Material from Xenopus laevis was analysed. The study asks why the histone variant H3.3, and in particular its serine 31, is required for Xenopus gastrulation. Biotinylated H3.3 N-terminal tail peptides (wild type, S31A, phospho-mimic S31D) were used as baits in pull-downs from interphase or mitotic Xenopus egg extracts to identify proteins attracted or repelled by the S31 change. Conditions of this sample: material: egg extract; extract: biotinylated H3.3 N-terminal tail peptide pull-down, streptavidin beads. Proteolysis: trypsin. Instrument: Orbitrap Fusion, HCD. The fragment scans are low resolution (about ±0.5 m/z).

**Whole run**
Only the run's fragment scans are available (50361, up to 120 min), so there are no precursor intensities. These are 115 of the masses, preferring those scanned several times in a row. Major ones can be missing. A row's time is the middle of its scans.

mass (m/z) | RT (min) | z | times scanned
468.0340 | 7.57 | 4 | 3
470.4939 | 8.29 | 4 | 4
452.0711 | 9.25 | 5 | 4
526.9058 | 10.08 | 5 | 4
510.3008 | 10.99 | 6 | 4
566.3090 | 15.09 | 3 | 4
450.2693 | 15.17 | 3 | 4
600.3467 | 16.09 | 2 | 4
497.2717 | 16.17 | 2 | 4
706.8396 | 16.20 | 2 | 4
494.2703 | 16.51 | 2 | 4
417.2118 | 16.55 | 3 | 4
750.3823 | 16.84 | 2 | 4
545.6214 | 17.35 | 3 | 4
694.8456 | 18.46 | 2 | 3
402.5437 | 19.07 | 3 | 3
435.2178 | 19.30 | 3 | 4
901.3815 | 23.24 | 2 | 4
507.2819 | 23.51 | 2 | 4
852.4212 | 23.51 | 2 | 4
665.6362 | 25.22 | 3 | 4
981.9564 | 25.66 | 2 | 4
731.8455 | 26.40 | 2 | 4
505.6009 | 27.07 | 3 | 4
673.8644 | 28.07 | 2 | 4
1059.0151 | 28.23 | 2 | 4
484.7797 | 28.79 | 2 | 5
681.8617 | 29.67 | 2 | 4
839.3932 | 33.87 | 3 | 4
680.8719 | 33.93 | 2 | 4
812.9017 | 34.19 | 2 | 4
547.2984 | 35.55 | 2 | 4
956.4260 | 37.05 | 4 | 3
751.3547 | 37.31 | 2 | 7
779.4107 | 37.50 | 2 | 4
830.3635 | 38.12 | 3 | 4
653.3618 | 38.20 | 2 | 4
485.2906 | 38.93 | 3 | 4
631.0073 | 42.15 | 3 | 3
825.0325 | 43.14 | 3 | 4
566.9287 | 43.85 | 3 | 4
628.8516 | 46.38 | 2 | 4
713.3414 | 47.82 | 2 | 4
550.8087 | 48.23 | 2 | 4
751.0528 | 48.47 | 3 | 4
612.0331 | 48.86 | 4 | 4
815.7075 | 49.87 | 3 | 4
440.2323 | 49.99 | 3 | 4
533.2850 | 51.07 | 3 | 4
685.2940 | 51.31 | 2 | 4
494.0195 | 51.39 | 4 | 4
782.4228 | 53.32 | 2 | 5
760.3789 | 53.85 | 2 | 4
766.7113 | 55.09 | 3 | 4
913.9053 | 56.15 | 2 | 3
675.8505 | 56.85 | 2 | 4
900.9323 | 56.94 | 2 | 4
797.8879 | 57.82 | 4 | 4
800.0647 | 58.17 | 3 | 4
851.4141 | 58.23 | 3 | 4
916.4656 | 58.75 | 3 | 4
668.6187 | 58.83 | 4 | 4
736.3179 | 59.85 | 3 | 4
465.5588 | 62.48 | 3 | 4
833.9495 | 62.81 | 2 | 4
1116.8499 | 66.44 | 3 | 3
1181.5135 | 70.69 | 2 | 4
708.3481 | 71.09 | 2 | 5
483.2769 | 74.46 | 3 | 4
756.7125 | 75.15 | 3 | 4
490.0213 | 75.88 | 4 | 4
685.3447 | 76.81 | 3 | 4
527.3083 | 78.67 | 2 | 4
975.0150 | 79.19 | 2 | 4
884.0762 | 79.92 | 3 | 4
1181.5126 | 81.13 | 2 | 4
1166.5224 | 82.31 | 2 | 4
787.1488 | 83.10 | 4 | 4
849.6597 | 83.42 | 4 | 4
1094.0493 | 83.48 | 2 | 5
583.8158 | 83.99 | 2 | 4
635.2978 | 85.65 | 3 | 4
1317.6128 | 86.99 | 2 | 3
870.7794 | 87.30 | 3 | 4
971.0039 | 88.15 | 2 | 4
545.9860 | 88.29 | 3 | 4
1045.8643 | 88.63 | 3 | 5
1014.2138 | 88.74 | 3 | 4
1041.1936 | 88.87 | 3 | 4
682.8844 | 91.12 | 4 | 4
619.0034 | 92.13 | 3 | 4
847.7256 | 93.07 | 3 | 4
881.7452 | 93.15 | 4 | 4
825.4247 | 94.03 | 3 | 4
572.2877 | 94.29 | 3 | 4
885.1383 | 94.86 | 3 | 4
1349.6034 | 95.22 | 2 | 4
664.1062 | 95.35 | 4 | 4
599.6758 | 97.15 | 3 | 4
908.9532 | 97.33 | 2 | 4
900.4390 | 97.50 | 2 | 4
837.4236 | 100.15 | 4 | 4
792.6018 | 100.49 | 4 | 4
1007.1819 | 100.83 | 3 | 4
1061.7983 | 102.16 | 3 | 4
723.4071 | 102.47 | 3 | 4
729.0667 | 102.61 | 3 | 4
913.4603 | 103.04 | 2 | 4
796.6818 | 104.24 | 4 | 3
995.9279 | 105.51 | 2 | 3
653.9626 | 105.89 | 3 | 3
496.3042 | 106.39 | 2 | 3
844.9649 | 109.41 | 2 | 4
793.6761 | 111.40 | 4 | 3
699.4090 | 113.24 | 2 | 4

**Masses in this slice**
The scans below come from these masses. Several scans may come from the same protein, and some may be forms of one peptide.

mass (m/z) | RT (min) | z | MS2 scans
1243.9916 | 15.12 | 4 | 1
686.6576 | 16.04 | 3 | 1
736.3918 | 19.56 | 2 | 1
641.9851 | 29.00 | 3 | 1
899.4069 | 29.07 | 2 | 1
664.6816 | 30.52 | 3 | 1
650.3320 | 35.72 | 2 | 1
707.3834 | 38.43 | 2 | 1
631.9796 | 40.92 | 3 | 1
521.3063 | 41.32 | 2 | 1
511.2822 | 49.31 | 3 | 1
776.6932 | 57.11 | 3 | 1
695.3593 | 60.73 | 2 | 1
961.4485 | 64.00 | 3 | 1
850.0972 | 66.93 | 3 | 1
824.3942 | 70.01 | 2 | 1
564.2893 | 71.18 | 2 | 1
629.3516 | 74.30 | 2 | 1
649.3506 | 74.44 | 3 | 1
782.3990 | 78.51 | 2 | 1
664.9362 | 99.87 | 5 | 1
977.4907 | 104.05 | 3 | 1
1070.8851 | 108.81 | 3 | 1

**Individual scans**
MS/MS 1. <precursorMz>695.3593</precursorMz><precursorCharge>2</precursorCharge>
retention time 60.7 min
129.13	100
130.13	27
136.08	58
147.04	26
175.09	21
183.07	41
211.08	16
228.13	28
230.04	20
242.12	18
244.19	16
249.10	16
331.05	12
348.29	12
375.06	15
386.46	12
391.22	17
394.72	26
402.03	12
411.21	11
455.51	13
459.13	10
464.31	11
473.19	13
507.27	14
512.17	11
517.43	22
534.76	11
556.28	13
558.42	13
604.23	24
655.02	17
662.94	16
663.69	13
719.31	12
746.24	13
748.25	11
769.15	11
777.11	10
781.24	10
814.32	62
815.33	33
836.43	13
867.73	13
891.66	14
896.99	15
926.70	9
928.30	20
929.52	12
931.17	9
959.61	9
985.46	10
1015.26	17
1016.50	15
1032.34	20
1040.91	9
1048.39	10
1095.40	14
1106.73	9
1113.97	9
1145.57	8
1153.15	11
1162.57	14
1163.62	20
Interpreted peaks:
175.09	y1
517.43	y5
604.23	y6
814.32	y8
928.30	y9
1162.57	y11
228.13	b2
1145.57	y11-NH3
211.08	b2-NH3
375.06	y3 or b3
1015.26	y10 or b10
815.33	y8 isotope
Candidate sequences:
1) INFSNPISAAEAR, probability 0.99
Source protein: Calcipressin-1 (rcan1.L, A0A1L8HCJ8)

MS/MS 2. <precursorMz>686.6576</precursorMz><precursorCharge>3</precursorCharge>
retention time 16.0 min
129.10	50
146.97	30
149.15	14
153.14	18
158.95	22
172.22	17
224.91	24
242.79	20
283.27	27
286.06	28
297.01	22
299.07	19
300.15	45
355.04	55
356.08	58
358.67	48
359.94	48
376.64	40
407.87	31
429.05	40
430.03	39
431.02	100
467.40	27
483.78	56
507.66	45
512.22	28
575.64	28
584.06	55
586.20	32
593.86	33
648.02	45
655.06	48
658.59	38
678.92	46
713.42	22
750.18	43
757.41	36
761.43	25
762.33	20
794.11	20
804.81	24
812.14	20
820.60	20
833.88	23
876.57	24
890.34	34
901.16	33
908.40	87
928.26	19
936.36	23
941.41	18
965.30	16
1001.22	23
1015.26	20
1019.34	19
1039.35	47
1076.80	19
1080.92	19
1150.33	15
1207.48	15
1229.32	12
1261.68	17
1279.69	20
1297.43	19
Interpreted peaks:
146.97	y1
890.34	y7
1019.34	y8
1150.33	y9
1207.48	y10
300.15	b3
584.06	b5
908.40	b9
1039.35	b10
1297.43	b12
129.10	y1-H2O
575.64	y9(2+) or b11-H2O(2+)
761.43	y6 or b14-H2O(2+)
Candidate sequences:
1) (+42.01)-AADRQPVAGMEENKENEK, probability 0.90
Source protein: Signal recognition particle subunit SRP68 (srp68.S, A0A974BTV9)

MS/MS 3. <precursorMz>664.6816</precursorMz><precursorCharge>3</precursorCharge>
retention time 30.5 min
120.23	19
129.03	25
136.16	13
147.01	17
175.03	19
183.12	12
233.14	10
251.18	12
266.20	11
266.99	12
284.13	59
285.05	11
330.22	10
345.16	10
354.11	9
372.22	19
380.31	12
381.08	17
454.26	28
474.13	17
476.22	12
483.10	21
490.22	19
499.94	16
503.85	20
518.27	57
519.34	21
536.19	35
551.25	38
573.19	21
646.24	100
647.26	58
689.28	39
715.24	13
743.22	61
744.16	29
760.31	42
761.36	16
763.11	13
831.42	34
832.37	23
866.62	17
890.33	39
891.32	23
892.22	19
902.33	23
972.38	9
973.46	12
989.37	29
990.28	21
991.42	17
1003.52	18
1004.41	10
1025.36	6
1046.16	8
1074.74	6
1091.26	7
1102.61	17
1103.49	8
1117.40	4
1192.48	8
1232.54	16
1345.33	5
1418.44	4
Interpreted peaks:
175.03	y1
474.13	y4
689.28	y6
345.16	y6(2+)
760.31	y7
831.42	y8
902.33	y9
989.37	y10
1102.61	y11
743.22	b6
372.22	b6(2+)
890.33	b7
1003.52	b8
1232.54	b11
972.38	y10-NH3
129.03	a1
715.24	a6
744.16	b6 isotope
761.36	y7 isotope
832.37	y8 isotope
891.32	b7 isotope
990.28	y10 isotope
1004.41	b8 isotope
1103.49	y11 isotope
Candidate sequences:
1) REETNLFLSAAASQGNKR, probability 0.99
Source protein: Lysine-specific demethylase 3A-B (kdm3a-b, Q5HZN1) (or a close relative)

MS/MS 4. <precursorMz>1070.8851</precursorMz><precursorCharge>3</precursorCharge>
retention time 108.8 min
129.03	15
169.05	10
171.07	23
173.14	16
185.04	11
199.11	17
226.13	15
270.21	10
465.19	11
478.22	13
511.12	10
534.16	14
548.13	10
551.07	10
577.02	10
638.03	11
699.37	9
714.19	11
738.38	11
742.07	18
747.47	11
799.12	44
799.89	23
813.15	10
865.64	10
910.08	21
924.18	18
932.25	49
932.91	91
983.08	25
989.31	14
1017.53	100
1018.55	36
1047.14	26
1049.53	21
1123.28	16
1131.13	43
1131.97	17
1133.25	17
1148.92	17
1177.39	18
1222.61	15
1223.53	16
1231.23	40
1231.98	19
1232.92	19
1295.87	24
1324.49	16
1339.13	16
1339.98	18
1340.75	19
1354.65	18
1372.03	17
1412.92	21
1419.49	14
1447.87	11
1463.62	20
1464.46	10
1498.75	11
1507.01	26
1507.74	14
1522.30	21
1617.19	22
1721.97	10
Interpreted peaks:
478.22	y3
932.91	y16(2+)
989.31	y17(2+)
1017.53	y18(2+)
1131.13	y20(2+)
1231.23	y22(2+)
1295.87	y23(2+)
1339.13	y24(2+)
1412.92	y25(2+)
1463.62	y26(2+)
1507.01	y27(2+)
199.11	b2
534.16	b5
171.07	a2
799.12	b16-H2O(2+) or y13(2+)
Candidate sequences:
1) VVSTFSESLNIGIPAVPTNSFQLESDFRR, probability 0.90
Source protein: RNA polymerase II-associated protein 3 (rpap3, Q6NU95)

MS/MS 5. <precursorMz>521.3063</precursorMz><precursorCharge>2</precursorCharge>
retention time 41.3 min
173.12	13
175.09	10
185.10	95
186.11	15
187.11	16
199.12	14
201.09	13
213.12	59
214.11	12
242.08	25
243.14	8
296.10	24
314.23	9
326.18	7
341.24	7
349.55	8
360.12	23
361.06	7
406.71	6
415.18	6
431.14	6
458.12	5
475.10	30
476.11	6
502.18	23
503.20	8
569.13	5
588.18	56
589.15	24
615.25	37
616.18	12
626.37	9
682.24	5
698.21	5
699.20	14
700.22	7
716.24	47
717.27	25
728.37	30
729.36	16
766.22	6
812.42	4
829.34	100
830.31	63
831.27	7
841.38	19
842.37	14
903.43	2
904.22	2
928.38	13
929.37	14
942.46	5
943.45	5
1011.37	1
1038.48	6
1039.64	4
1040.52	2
Interpreted peaks: -
Candidate sequences: no peptide assigned

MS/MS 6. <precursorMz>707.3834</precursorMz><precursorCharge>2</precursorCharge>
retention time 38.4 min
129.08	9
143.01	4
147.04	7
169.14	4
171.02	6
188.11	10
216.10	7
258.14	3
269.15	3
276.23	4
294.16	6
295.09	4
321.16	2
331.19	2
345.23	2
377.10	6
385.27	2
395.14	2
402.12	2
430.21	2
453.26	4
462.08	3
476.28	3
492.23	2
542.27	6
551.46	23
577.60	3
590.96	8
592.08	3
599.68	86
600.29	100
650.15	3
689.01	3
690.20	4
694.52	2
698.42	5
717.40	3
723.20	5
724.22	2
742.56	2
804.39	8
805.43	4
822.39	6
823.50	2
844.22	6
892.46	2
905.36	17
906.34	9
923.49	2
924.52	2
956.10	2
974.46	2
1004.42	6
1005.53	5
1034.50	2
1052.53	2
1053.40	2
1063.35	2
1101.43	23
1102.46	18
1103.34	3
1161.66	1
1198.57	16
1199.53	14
Interpreted peaks:
147.04	y1
377.10	y3
476.28	y4
717.40	y6
804.39	y7
905.36	y8
453.26	y8(2+)
1004.42	y9
1101.43	y10
551.46	y10(2+)
1198.57	y11
600.29	y11(2+)
216.10	b2
129.08	y1-H2O
258.14	y2-H2O
590.96	y11-H2O(2+)
492.23	b5-NH3
188.11	a2
698.42	p-H2O(2+)
805.43	y7 isotope
906.34	y8 isotope
1005.53	y9 isotope
1102.46	y10 isotope
1199.53	y11 isotope
Candidate sequences:
1) NTPPVTSLQVTEK, probability 0.99
Source protein: Ubiquitin carboxyl-terminal hydrolase 10-A (usp10-a, Q2NL57)

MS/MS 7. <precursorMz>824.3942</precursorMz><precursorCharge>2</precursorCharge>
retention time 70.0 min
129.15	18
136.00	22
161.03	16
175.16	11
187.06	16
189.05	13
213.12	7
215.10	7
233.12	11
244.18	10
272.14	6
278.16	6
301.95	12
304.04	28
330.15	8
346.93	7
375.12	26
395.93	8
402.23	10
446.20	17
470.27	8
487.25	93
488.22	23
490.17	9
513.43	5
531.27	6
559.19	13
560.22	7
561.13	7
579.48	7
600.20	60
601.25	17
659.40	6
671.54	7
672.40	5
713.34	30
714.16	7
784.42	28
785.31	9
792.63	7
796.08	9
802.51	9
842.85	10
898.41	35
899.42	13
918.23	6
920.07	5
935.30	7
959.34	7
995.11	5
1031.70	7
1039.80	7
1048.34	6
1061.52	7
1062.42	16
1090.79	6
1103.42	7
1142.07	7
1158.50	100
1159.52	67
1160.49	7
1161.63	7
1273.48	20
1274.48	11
Interpreted peaks:
175.16	y1
487.25	y4
600.20	y5
713.34	y6
784.42	y7
898.41	y8
1061.52	y9
531.27	y9(2+)
1158.50	y10
1273.48	y11
796.08	y14(2+)
189.05	b2
304.04	b3
375.12	b4
490.17	b5
935.30	b9
1048.34	b10
272.14	y2-NH3
470.27	y4-NH3
918.23	b9-NH3
161.03	a2
559.19	a6
136.00	immonium Y
488.22	y4 isotope
601.25	y5 isotope
714.16	y6 isotope
785.31	y7 isotope
899.42	y8 isotope
1159.52	y10 isotope
1274.48	y11 isotope
Candidate sequences:
1) GMDADPYNAILPTNR, probability 0.99
Source protein: RNA polymerase II-associated protein 3 (rpap3, Q6NU95)

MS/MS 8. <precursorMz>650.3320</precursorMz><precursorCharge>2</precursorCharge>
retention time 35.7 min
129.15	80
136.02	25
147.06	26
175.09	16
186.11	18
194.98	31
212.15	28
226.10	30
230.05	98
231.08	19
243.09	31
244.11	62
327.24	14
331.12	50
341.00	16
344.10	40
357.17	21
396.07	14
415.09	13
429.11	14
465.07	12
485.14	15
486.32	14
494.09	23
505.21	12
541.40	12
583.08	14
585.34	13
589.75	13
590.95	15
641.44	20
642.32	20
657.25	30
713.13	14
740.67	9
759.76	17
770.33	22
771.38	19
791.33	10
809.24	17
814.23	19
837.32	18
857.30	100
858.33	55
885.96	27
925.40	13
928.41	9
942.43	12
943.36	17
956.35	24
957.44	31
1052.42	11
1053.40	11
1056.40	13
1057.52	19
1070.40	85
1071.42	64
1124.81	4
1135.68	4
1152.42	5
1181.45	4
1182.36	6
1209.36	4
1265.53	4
Interpreted peaks:
147.06	y1
244.11	y2
331.12	y3
494.09	y4
657.25	y5
770.33	y6
857.30	y7
429.11	y7(2+)
956.35	y8
1070.40	y9
230.05	b2
344.10	b3
1056.40	b9
226.10	y2-H2O
1052.42	y9-H2O
1181.45	y10-NH3
415.09	a4
641.44	p-H2O(2+)
136.02	immonium Y
858.33	y7 isotope
1071.42	y9 isotope
Candidate sequences:
1) TQNVSIYYSPK, probability 0.99
Source protein: Neural Wiskott-Aldrich syndrome protein isoform X1 (wasll.L, A0A8J0V7I4)

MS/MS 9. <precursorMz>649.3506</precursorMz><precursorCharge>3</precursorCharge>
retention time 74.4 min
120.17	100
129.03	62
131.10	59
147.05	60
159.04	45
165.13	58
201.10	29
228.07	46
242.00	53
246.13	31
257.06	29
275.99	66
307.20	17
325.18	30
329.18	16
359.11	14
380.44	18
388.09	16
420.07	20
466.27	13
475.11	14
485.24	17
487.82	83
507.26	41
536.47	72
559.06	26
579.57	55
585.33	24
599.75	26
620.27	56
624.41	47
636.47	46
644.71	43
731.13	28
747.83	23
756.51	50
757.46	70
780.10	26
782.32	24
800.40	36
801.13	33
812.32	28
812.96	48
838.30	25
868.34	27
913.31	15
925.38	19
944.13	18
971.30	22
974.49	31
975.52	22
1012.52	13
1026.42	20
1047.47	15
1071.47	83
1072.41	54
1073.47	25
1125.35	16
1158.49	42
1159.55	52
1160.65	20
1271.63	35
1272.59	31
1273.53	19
Interpreted peaks:
147.05	y1
388.09	y3
485.24	y4
1159.55	y11
620.27	y18(3+)
242.00	b3
559.06	b6
971.30	b10
731.13	b15(2+)
780.10	b16(2+)
129.03	y1-H2O
120.17	immonium F
1160.65	y11 isotope
Candidate sequences:
1) SPGFGLDLPSANFSAPKIK, probability 0.75
2) another sequence or form, probability 0.25
Source protein: Neuroblast differentiation-associated protein AHNAK (LOC108716659, A0A1L8G7N7), if the peptide is right

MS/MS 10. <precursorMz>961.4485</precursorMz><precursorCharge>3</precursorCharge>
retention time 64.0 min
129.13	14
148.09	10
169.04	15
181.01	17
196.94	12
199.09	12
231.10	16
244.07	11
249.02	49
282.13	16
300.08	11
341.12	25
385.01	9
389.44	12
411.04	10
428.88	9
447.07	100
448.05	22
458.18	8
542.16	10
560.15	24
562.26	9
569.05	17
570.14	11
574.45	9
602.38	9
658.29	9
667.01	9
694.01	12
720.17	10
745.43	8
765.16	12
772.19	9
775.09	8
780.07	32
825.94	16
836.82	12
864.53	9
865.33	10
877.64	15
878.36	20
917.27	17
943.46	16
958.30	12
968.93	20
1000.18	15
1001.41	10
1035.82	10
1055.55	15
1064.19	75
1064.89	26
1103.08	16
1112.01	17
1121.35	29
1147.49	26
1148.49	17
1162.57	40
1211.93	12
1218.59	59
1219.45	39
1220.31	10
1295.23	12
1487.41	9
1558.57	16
Interpreted peaks:
148.09	y1
249.02	y2
447.07	y4
560.15	y5
772.19	b7
1147.49	b10
574.45	b10(2+)
658.29	b12(2+)
694.01	b13(2+)
1558.57	b15
780.07	b15(2+)
878.36	b17(2+)
1000.18	b19(2+)
667.01	b19(3+)
1064.19	b20(2+)
231.10	y2-H2O
542.16	y5-H2O
199.09	b2-NH3
1218.59	b23(2+) or b11
448.05	y4 isotope
1148.49	b10 isotope
Candidate sequences:
1) KSRGDVEMEDAPAGDPVDEQPVLPTTE, probability 0.99
Source protein: Uncharacterized protein (lbhd1.S, A0A974HKP8)

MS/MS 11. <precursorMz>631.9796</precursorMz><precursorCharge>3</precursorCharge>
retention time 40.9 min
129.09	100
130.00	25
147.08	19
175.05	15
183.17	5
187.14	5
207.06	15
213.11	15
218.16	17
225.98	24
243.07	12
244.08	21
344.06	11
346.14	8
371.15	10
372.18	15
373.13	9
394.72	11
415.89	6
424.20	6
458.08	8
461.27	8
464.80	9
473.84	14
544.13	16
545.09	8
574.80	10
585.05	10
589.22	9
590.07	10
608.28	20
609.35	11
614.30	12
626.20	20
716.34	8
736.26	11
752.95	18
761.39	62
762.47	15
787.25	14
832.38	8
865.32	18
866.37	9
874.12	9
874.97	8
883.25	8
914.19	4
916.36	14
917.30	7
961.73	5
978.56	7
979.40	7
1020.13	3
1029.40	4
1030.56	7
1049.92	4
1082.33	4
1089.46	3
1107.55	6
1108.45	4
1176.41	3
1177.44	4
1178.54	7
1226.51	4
Interpreted peaks:
147.08	y1
218.16	y2
346.14	y3
461.27	y4
608.28	y5
736.26	y6
978.56	y8
1107.55	y9
1178.54	y10
590.07	y10(2+)
761.39	y13(2+)
883.25	y15(2+)
589.22	y15(3+)
187.14	b3(2+)
716.34	b6
787.25	b7
916.36	b8
1029.40	b9
129.09	y1-H2O
1089.46	y9-H2O
865.32	y7 or b15-H2O(2+)
874.12	y15-H2O(2+) or b15(2+)
626.20	p-H2O(3+)
917.30	b8 isotope
1108.45	y9 isotope
Candidate sequences:
1) (+42.01)-SDKPDMAEIEKFDKAK, probability 0.99
Source protein: Thymosin beta-4 (tmsb4, P18758)

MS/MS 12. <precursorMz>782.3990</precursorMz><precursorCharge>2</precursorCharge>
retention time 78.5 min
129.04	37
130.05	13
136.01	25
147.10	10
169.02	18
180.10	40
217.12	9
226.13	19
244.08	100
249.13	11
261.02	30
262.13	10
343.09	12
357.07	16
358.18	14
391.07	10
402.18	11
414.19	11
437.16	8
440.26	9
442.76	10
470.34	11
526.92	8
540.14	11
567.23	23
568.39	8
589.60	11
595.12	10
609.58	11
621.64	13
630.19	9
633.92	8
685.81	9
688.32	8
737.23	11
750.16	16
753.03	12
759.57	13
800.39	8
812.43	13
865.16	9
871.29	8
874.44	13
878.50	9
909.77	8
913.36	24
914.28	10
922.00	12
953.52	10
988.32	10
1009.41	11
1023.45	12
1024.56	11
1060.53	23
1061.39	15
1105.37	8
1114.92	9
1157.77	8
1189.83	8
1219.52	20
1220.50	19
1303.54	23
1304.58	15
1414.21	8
Interpreted peaks:
147.10	y1
244.08	y2
470.34	y4
567.23	y5
812.43	y7
913.36	y8
1060.53	y9
1303.54	y11
261.02	b2
129.04	y1-H2O
226.13	y2-H2O
357.07	b3-H2O or y3
568.39	y5 isotope
914.28	y8 isotope
1061.39	y9 isotope
1304.58	y11 isotope
Candidate sequences:
1) LM(+15.99)NEFTNMPILPK, probability 0.99
Source protein: Ubiquitin carboxyl-terminal hydrolase 10-A (usp10-a, Q2NL57) (or a close relative)

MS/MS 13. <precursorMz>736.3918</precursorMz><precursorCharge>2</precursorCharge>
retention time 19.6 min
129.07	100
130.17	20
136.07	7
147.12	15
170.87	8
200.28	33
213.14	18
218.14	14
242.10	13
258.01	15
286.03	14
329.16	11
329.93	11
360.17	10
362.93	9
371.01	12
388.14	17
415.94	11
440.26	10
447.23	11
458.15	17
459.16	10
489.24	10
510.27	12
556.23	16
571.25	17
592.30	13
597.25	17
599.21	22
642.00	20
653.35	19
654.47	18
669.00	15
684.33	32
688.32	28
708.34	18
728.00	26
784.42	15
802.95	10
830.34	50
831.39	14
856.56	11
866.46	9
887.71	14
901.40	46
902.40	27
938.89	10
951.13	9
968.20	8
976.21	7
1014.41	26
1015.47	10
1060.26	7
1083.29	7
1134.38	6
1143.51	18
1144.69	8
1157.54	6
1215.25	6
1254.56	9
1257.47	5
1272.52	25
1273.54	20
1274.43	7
Interpreted peaks:
147.12	y1
218.14	y2
360.17	y4
489.24	y5
688.32	y7
830.34	y9
415.94	y9(2+)
901.40	y10
1014.41	y11
1143.51	y12
1272.52	y13
329.16	b3
458.15	b4
571.25	b5
784.42	b8
592.30	b12(2+)
1254.56	b13
129.07	y1-H2O
599.21	y6-H2O
831.39	y9 isotope
902.40	y10 isotope
1015.47	y11 isotope
1144.69	y12 isotope
1273.54	y13 isotope
Candidate sequences:
1) AKEELAAAAQEAAAK, probability 0.99
Source protein: DDHD domain-containing protein (XELAEV_18034295mg, A0A974CER3)

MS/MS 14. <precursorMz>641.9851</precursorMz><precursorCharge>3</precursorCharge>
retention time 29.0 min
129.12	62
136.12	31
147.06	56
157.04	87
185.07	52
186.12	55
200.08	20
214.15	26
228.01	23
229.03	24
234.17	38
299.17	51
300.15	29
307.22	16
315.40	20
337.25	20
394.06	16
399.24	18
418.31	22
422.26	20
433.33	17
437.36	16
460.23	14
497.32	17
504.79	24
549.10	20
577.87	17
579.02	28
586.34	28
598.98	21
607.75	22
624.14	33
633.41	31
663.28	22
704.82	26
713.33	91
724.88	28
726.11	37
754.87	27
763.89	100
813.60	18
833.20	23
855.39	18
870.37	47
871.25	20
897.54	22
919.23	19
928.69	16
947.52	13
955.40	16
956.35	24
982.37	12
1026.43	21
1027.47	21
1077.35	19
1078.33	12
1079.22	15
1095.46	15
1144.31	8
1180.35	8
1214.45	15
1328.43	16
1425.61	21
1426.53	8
Interpreted peaks:
147.06	y1
234.17	y2
418.31	y4
1077.35	y10
1214.45	y11
607.75	y11(2+)
1328.43	y12
1425.61	y13
713.33	y13(2+)
763.89	y14(2+)
813.60	y15(2+)
870.37	y16(2+)
185.07	b2
299.17	b3
129.12	y1-H2O
598.98	y11-H2O(2+)
754.87	y14-H2O(2+)
157.04	a2
1078.33	y10 isotope
1426.53	y13 isotope
Candidate sequences:
1) ALNVTPNHSQEAEDALSK, probability 0.99
Source protein: Tetratricopeptide repeat protein 5 OB fold domain-containing protein (ttc5.S, A0A974DW49)

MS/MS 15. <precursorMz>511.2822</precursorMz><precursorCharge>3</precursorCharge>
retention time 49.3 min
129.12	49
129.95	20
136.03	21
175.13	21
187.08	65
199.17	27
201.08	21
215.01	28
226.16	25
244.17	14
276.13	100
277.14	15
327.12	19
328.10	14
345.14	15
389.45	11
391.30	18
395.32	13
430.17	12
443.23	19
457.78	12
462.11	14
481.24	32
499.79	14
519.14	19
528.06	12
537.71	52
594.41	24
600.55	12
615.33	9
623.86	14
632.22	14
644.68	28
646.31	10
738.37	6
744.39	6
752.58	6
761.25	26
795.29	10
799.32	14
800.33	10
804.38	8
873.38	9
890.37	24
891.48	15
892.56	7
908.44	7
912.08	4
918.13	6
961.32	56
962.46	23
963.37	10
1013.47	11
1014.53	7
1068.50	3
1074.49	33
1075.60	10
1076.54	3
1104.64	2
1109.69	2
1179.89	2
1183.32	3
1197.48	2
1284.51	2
Interpreted peaks:
175.13	y1
276.13	y2
391.30	y3
519.14	y4
632.22	y5
761.25	y6
890.37	y7
961.32	y8
481.24	y8(2+)
1074.49	y9
537.71	y9(2+)
594.41	y10(2+)
644.68	y11(2+)
738.37	y13(2+)
244.17	b3
345.14	b4
1013.47	b10
615.33	y5-NH3
744.39	y6-NH3
873.38	y7-NH3
226.16	b3-H2O
327.12	b4-H2O
430.17	a5 or y11(3+)
891.48	y7 isotope
962.46	y8 isotope
1014.53	b10 isotope
1075.60	y9 isotope
Candidate sequences:
1) GSVTIIAEEIKDTR, probability 0.99
Source protein: Copine-3 (cpne1.L, A0A8J0TRS1)

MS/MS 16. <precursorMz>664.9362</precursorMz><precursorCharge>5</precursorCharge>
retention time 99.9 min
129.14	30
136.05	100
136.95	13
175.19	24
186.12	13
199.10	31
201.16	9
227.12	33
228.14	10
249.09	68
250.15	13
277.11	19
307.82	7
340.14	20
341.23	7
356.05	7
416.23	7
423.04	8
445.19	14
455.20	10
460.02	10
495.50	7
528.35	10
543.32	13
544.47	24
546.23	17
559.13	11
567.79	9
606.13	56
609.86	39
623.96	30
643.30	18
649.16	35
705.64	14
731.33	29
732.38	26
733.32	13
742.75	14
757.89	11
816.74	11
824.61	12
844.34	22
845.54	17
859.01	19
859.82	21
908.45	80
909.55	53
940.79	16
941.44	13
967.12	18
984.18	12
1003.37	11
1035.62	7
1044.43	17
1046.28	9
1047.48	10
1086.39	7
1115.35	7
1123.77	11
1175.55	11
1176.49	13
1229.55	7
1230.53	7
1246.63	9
Interpreted peaks:
175.19	y1
546.23	y4
731.33	y6
844.34	y7
423.04	y7(2+)
1044.43	y9
1175.55	y10
1246.63	y11
623.96	y11(2+)
816.74	y14(2+)
859.82	y15(2+)
908.45	y16(2+)
606.13	y16(3+)
1123.77	y20(2+)
859.01	y23(3+)
277.11	b2
1229.55	y11-NH3
356.05	b3-H2O
249.09	a2
136.05	immonium Y
Candidate sequences:
1) YLPELMAEKDSLDPSFTHAMSLLGKEIER, probability 0.99
Source protein: KH domain-containing, RNA-binding, signal transduction-associated protein 1 (XELAEV_18015216mg, A0A974HVR4)

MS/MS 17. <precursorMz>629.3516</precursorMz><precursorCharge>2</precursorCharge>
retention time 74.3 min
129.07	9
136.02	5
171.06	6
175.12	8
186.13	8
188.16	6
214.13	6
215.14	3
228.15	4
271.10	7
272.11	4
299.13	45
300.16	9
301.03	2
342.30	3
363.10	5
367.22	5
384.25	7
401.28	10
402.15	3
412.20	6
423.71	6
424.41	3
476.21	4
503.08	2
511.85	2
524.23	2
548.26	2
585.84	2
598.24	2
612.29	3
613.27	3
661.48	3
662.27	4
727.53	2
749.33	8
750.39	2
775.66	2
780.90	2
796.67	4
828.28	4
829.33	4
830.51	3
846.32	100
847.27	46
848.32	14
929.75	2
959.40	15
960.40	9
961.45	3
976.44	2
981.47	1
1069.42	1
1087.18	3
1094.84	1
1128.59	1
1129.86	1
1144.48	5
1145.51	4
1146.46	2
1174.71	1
Interpreted peaks:
175.12	y1
363.10	y3
476.21	y4
662.27	y5
749.33	y6
846.32	y7
423.71	y7(2+)
959.40	y8
1144.48	y10
171.06	b2
299.13	b3
412.20	b4
828.28	y7-H2O
271.10	a3
384.25	a4
750.39	y6 isotope
847.27	y7 isotope
960.40	y8 isotope
1145.51	y10 isotope
Candidate sequences:
1) LGQLPSWLSTR, probability 0.99
Source protein: ATP synthase F(0) complex subunit f, mitochondrial (XELAEV_18047438mg, A0A974H1W9)

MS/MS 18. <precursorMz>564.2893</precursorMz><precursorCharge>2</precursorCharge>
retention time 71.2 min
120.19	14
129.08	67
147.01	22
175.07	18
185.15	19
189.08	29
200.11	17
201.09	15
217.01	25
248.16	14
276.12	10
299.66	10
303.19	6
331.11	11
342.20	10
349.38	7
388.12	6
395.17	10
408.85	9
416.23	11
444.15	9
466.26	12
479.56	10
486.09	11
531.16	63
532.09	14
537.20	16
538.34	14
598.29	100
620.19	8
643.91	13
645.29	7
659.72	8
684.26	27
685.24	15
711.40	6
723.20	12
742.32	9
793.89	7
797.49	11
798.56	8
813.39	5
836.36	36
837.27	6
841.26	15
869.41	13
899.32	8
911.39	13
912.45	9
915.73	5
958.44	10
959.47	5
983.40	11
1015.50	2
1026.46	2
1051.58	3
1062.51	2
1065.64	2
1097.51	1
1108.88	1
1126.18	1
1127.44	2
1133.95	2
Interpreted peaks:
147.01	y1
248.16	y2
395.17	y3
466.26	y4
537.20	y5
684.26	y6
797.49	y7
911.39	y8
217.01	b2
331.11	b3
444.15	b4
129.08	y1-H2O
645.29	b6-NH3
189.08	a2
303.19	a3
685.24	y6 isotope
912.45	y8 isotope
Candidate sequences:
1) SENLFAAFTK, probability 0.99
Source protein: Lysine-specific demethylase 3A-B (kdm3a-b, Q5HZN1)

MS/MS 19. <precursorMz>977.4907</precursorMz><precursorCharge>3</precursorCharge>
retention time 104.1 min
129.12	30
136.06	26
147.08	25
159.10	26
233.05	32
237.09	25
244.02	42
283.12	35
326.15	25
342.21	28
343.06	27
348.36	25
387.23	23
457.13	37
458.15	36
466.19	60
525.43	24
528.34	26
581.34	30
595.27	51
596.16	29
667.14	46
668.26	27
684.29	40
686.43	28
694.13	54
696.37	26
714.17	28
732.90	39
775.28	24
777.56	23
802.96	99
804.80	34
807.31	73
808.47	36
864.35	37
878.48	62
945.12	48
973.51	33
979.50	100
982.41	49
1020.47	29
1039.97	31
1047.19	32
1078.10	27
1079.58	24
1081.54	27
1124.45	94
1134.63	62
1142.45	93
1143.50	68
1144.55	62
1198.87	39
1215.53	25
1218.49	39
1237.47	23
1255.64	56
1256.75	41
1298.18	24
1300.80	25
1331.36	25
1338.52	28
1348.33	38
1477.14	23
Interpreted peaks:
466.19	y4
595.27	y5
807.31	y7
979.50	y9
1142.45	y10
1255.64	y11
1124.45	y21(2+)
1237.47	y23(2+)
244.02	b2
457.13	b4
684.29	b6
802.96	b15(2+)
528.34	a5
878.48	y8 or y16(2+)
136.06	immonium Y
159.10	immonium W
808.47	y7 isotope
1143.50	y10 isotope
1256.75	y11 isotope
Candidate sequences:
1) WGVNVQPYSGSPANFAIYTALVEPHGR, probability 0.90
Source protein: Serine hydroxymethyltransferase (shmt1.L, Q8AVC0)

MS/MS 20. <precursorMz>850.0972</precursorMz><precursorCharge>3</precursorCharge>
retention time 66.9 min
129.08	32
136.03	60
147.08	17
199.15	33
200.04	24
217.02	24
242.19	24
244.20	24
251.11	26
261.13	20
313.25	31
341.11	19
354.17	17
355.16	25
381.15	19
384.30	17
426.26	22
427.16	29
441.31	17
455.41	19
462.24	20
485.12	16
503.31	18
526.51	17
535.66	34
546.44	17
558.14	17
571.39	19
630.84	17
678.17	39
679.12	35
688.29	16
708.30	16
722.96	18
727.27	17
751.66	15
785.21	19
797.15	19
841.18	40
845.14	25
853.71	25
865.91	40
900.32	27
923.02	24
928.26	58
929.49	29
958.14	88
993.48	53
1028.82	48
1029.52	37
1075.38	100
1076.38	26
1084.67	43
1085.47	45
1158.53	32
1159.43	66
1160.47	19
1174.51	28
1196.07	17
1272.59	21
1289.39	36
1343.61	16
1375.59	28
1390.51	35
Interpreted peaks:
147.08	y1
558.14	y5
1085.47	y10
708.30	y13(2+)
865.91	y16(2+)
958.14	y18(2+)
993.48	y19(2+)
1028.82	y20(2+)
251.11	b2
129.08	y1-H2O
688.29	b7-NH3
136.03	immonium Y
Candidate sequences:
1) YSLQAAAILDSSDKPDEVSPSQVK, probability 0.90
Source protein: Signal recognition particle subunit SRP68 (srp68.S, A0A974BTV9)

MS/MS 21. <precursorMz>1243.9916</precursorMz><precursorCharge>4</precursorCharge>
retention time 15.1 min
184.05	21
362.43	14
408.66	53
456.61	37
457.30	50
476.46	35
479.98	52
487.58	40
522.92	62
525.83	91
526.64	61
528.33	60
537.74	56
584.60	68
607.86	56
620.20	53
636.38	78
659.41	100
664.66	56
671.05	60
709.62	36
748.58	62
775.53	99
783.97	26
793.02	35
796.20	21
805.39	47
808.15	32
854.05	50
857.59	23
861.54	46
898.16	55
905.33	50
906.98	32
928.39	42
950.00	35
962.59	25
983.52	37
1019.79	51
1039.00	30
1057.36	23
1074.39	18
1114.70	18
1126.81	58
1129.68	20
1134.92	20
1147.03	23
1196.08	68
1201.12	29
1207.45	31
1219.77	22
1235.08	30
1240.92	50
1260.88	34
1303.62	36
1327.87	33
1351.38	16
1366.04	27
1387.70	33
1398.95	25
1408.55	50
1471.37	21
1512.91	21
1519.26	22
Interpreted peaks: -
Candidate sequences: unassigned

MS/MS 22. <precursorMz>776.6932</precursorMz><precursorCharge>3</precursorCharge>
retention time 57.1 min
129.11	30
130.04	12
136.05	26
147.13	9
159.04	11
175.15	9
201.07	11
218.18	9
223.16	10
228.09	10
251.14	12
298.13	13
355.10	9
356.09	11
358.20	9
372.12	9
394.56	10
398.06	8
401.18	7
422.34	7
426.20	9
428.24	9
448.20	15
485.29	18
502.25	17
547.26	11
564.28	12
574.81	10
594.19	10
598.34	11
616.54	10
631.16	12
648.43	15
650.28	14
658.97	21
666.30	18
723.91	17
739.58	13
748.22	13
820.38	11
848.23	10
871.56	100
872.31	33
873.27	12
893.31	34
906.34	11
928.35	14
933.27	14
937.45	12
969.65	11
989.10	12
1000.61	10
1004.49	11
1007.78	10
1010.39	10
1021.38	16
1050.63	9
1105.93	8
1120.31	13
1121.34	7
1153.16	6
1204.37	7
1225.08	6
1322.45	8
Interpreted peaks:
147.13	y1
218.18	y2
448.20	y4
650.28	y6
893.31	y8
1021.38	y9
1322.45	y12
228.09	b2
356.09	b3
485.29	b4
598.34	b5
848.23	b7
547.26	b10(2+)
201.07	y2-NH3
820.38	a7
136.05	immonium Y
Candidate sequences:
1) INQELYSSASDVQENMATEAK, probability 0.99
Source protein: RNA polymerase II-associated protein 3 (rpap3, Q6NU95)

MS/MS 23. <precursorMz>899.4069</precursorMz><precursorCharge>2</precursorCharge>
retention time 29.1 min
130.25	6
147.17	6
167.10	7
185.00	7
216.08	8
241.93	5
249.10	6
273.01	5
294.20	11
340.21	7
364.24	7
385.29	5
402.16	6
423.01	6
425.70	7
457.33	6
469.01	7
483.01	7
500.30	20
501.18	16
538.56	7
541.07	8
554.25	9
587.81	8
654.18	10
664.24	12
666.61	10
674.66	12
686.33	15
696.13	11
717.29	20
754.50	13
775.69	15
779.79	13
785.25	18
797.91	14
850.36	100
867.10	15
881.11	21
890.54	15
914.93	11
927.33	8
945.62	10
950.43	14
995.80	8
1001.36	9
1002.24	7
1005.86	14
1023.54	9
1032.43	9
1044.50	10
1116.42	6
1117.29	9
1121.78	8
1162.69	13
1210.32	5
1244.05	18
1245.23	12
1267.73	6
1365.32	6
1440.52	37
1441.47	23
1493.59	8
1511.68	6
Interpreted peaks:
500.30	y4
1001.36	y8
1116.42	y9
1440.52	y12
1511.68	y13
216.08	b2
554.25	b6
385.29	y3-H2O
483.01	y4-NH3
1493.59	y13-H2O
340.21	b4-H2O
664.24	b7-H2O
654.18	a7
890.54	p-H2O(2+)
1002.24	y8 isotope
1441.47	y12 isotope
Candidate sequences:
1) QSAAPVQDEQDEPPMR, probability 0.90
Source protein: DnaJ homolog subfamily C member 21 (dnajc21.L, A0A8J0VHD2)

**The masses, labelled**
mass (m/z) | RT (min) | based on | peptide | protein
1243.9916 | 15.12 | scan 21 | unknown | -
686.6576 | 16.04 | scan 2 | (+42.01)-AADRQPVAGMEENKENEK | srp68.S
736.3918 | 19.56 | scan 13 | AKEELAAAAQEAAAK | DDHD domain-containing protein (A0A974CER3)
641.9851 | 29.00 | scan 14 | ALNVTPNHSQEAEDALSK | ttc5.S
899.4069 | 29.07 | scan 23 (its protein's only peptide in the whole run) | QSAAPVQDEQDEPPMR | dnajc21.L (rests on one peptide)
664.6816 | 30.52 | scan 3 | REETNLFLSAAASQGNKR | kdm3a-b (or a close relative)
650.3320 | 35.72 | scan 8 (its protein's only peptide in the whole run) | TQNVSIYYSPK | wasll.L (rests on one peptide)
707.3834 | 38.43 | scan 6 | NTPPVTSLQVTEK | usp10-a
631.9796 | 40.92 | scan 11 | (+42.01)-SDKPDMAEIEKFDKAK | tmsb4
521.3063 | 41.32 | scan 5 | unknown | -
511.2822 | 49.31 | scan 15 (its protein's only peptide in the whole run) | GSVTIIAEEIKDTR | cpne1.L (rests on one peptide)
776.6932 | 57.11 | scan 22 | INQELYSSASDVQENMATEAK | rpap3
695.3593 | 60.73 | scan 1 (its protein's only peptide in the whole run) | INFSNPISAAEAR | rcan1.L (rests on one peptide)
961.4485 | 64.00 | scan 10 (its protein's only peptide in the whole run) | KSRGDVEMEDAPAGDPVDEQPVLPTTE | lbhd1.S (rests on one peptide)
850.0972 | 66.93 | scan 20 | YSLQAAAILDSSDKPDEVSPSQVK | srp68.S
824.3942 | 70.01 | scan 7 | GMDADPYNAILPTNR | rpap3
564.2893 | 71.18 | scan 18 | SENLFAAFTK | kdm3a-b
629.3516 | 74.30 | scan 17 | LGQLPSWLSTR | ATP synthase F(0) complex subunit f, mitochondrial (A0A974H1W9)
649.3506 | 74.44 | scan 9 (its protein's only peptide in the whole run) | SPGFGLDLPSANFSAPKIK (uncertain) | Neuroblast differentiation-associated protein AHNAK (A0A1L8G7N7), if the peptide is right (rests on one peptide)
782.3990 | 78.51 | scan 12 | LM(+15.99)NEFTNMPILPK | usp10-a (or a close relative)
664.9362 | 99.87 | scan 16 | YLPELMAEKDSLDPSFTHAMSLLGKEIER | KH domain-containing, RNA-binding, signal transduction-associated protein 1 (A0A974HVR4)
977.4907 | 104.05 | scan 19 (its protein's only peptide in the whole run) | WGVNVQPYSGSPANFAIYTALVEPHGR | shmt1.L (rests on one peptide)
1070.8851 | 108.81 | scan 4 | VVSTFSESLNIGIPAVPTNSFQLESDFRR | rpap3

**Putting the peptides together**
- Scans 2 and 20: 2 peptides of Signal recognition particle subunit SRP68 (srp68.S, A0A974BTV9). These scans cover residues 2-19 and 499-522 of its 600 residues.
- Scans 3 and 18: 2 peptides of Lysine-specific demethylase 3A-B (kdm3a-b, Q5HZN1). These scans cover residues 395-412 and 446-455 of its 1334 residues. 1 of the peptides could also come from a close relative.
- Scans 4, 7 and 22: 3 peptides of RNA polymerase II-associated protein 3 (rpap3, Q6NU95). These scans cover residues 158-172, 243-263 and 525-553 of its 660 residues.
- Scans 6 and 12: 2 peptides of Ubiquitin carboxyl-terminal hydrolase 10-A (usp10-a, Q2NL57). These scans cover residues 357-369 and 461-473 of its 791 residues. 1 of the peptides could also come from a close relative.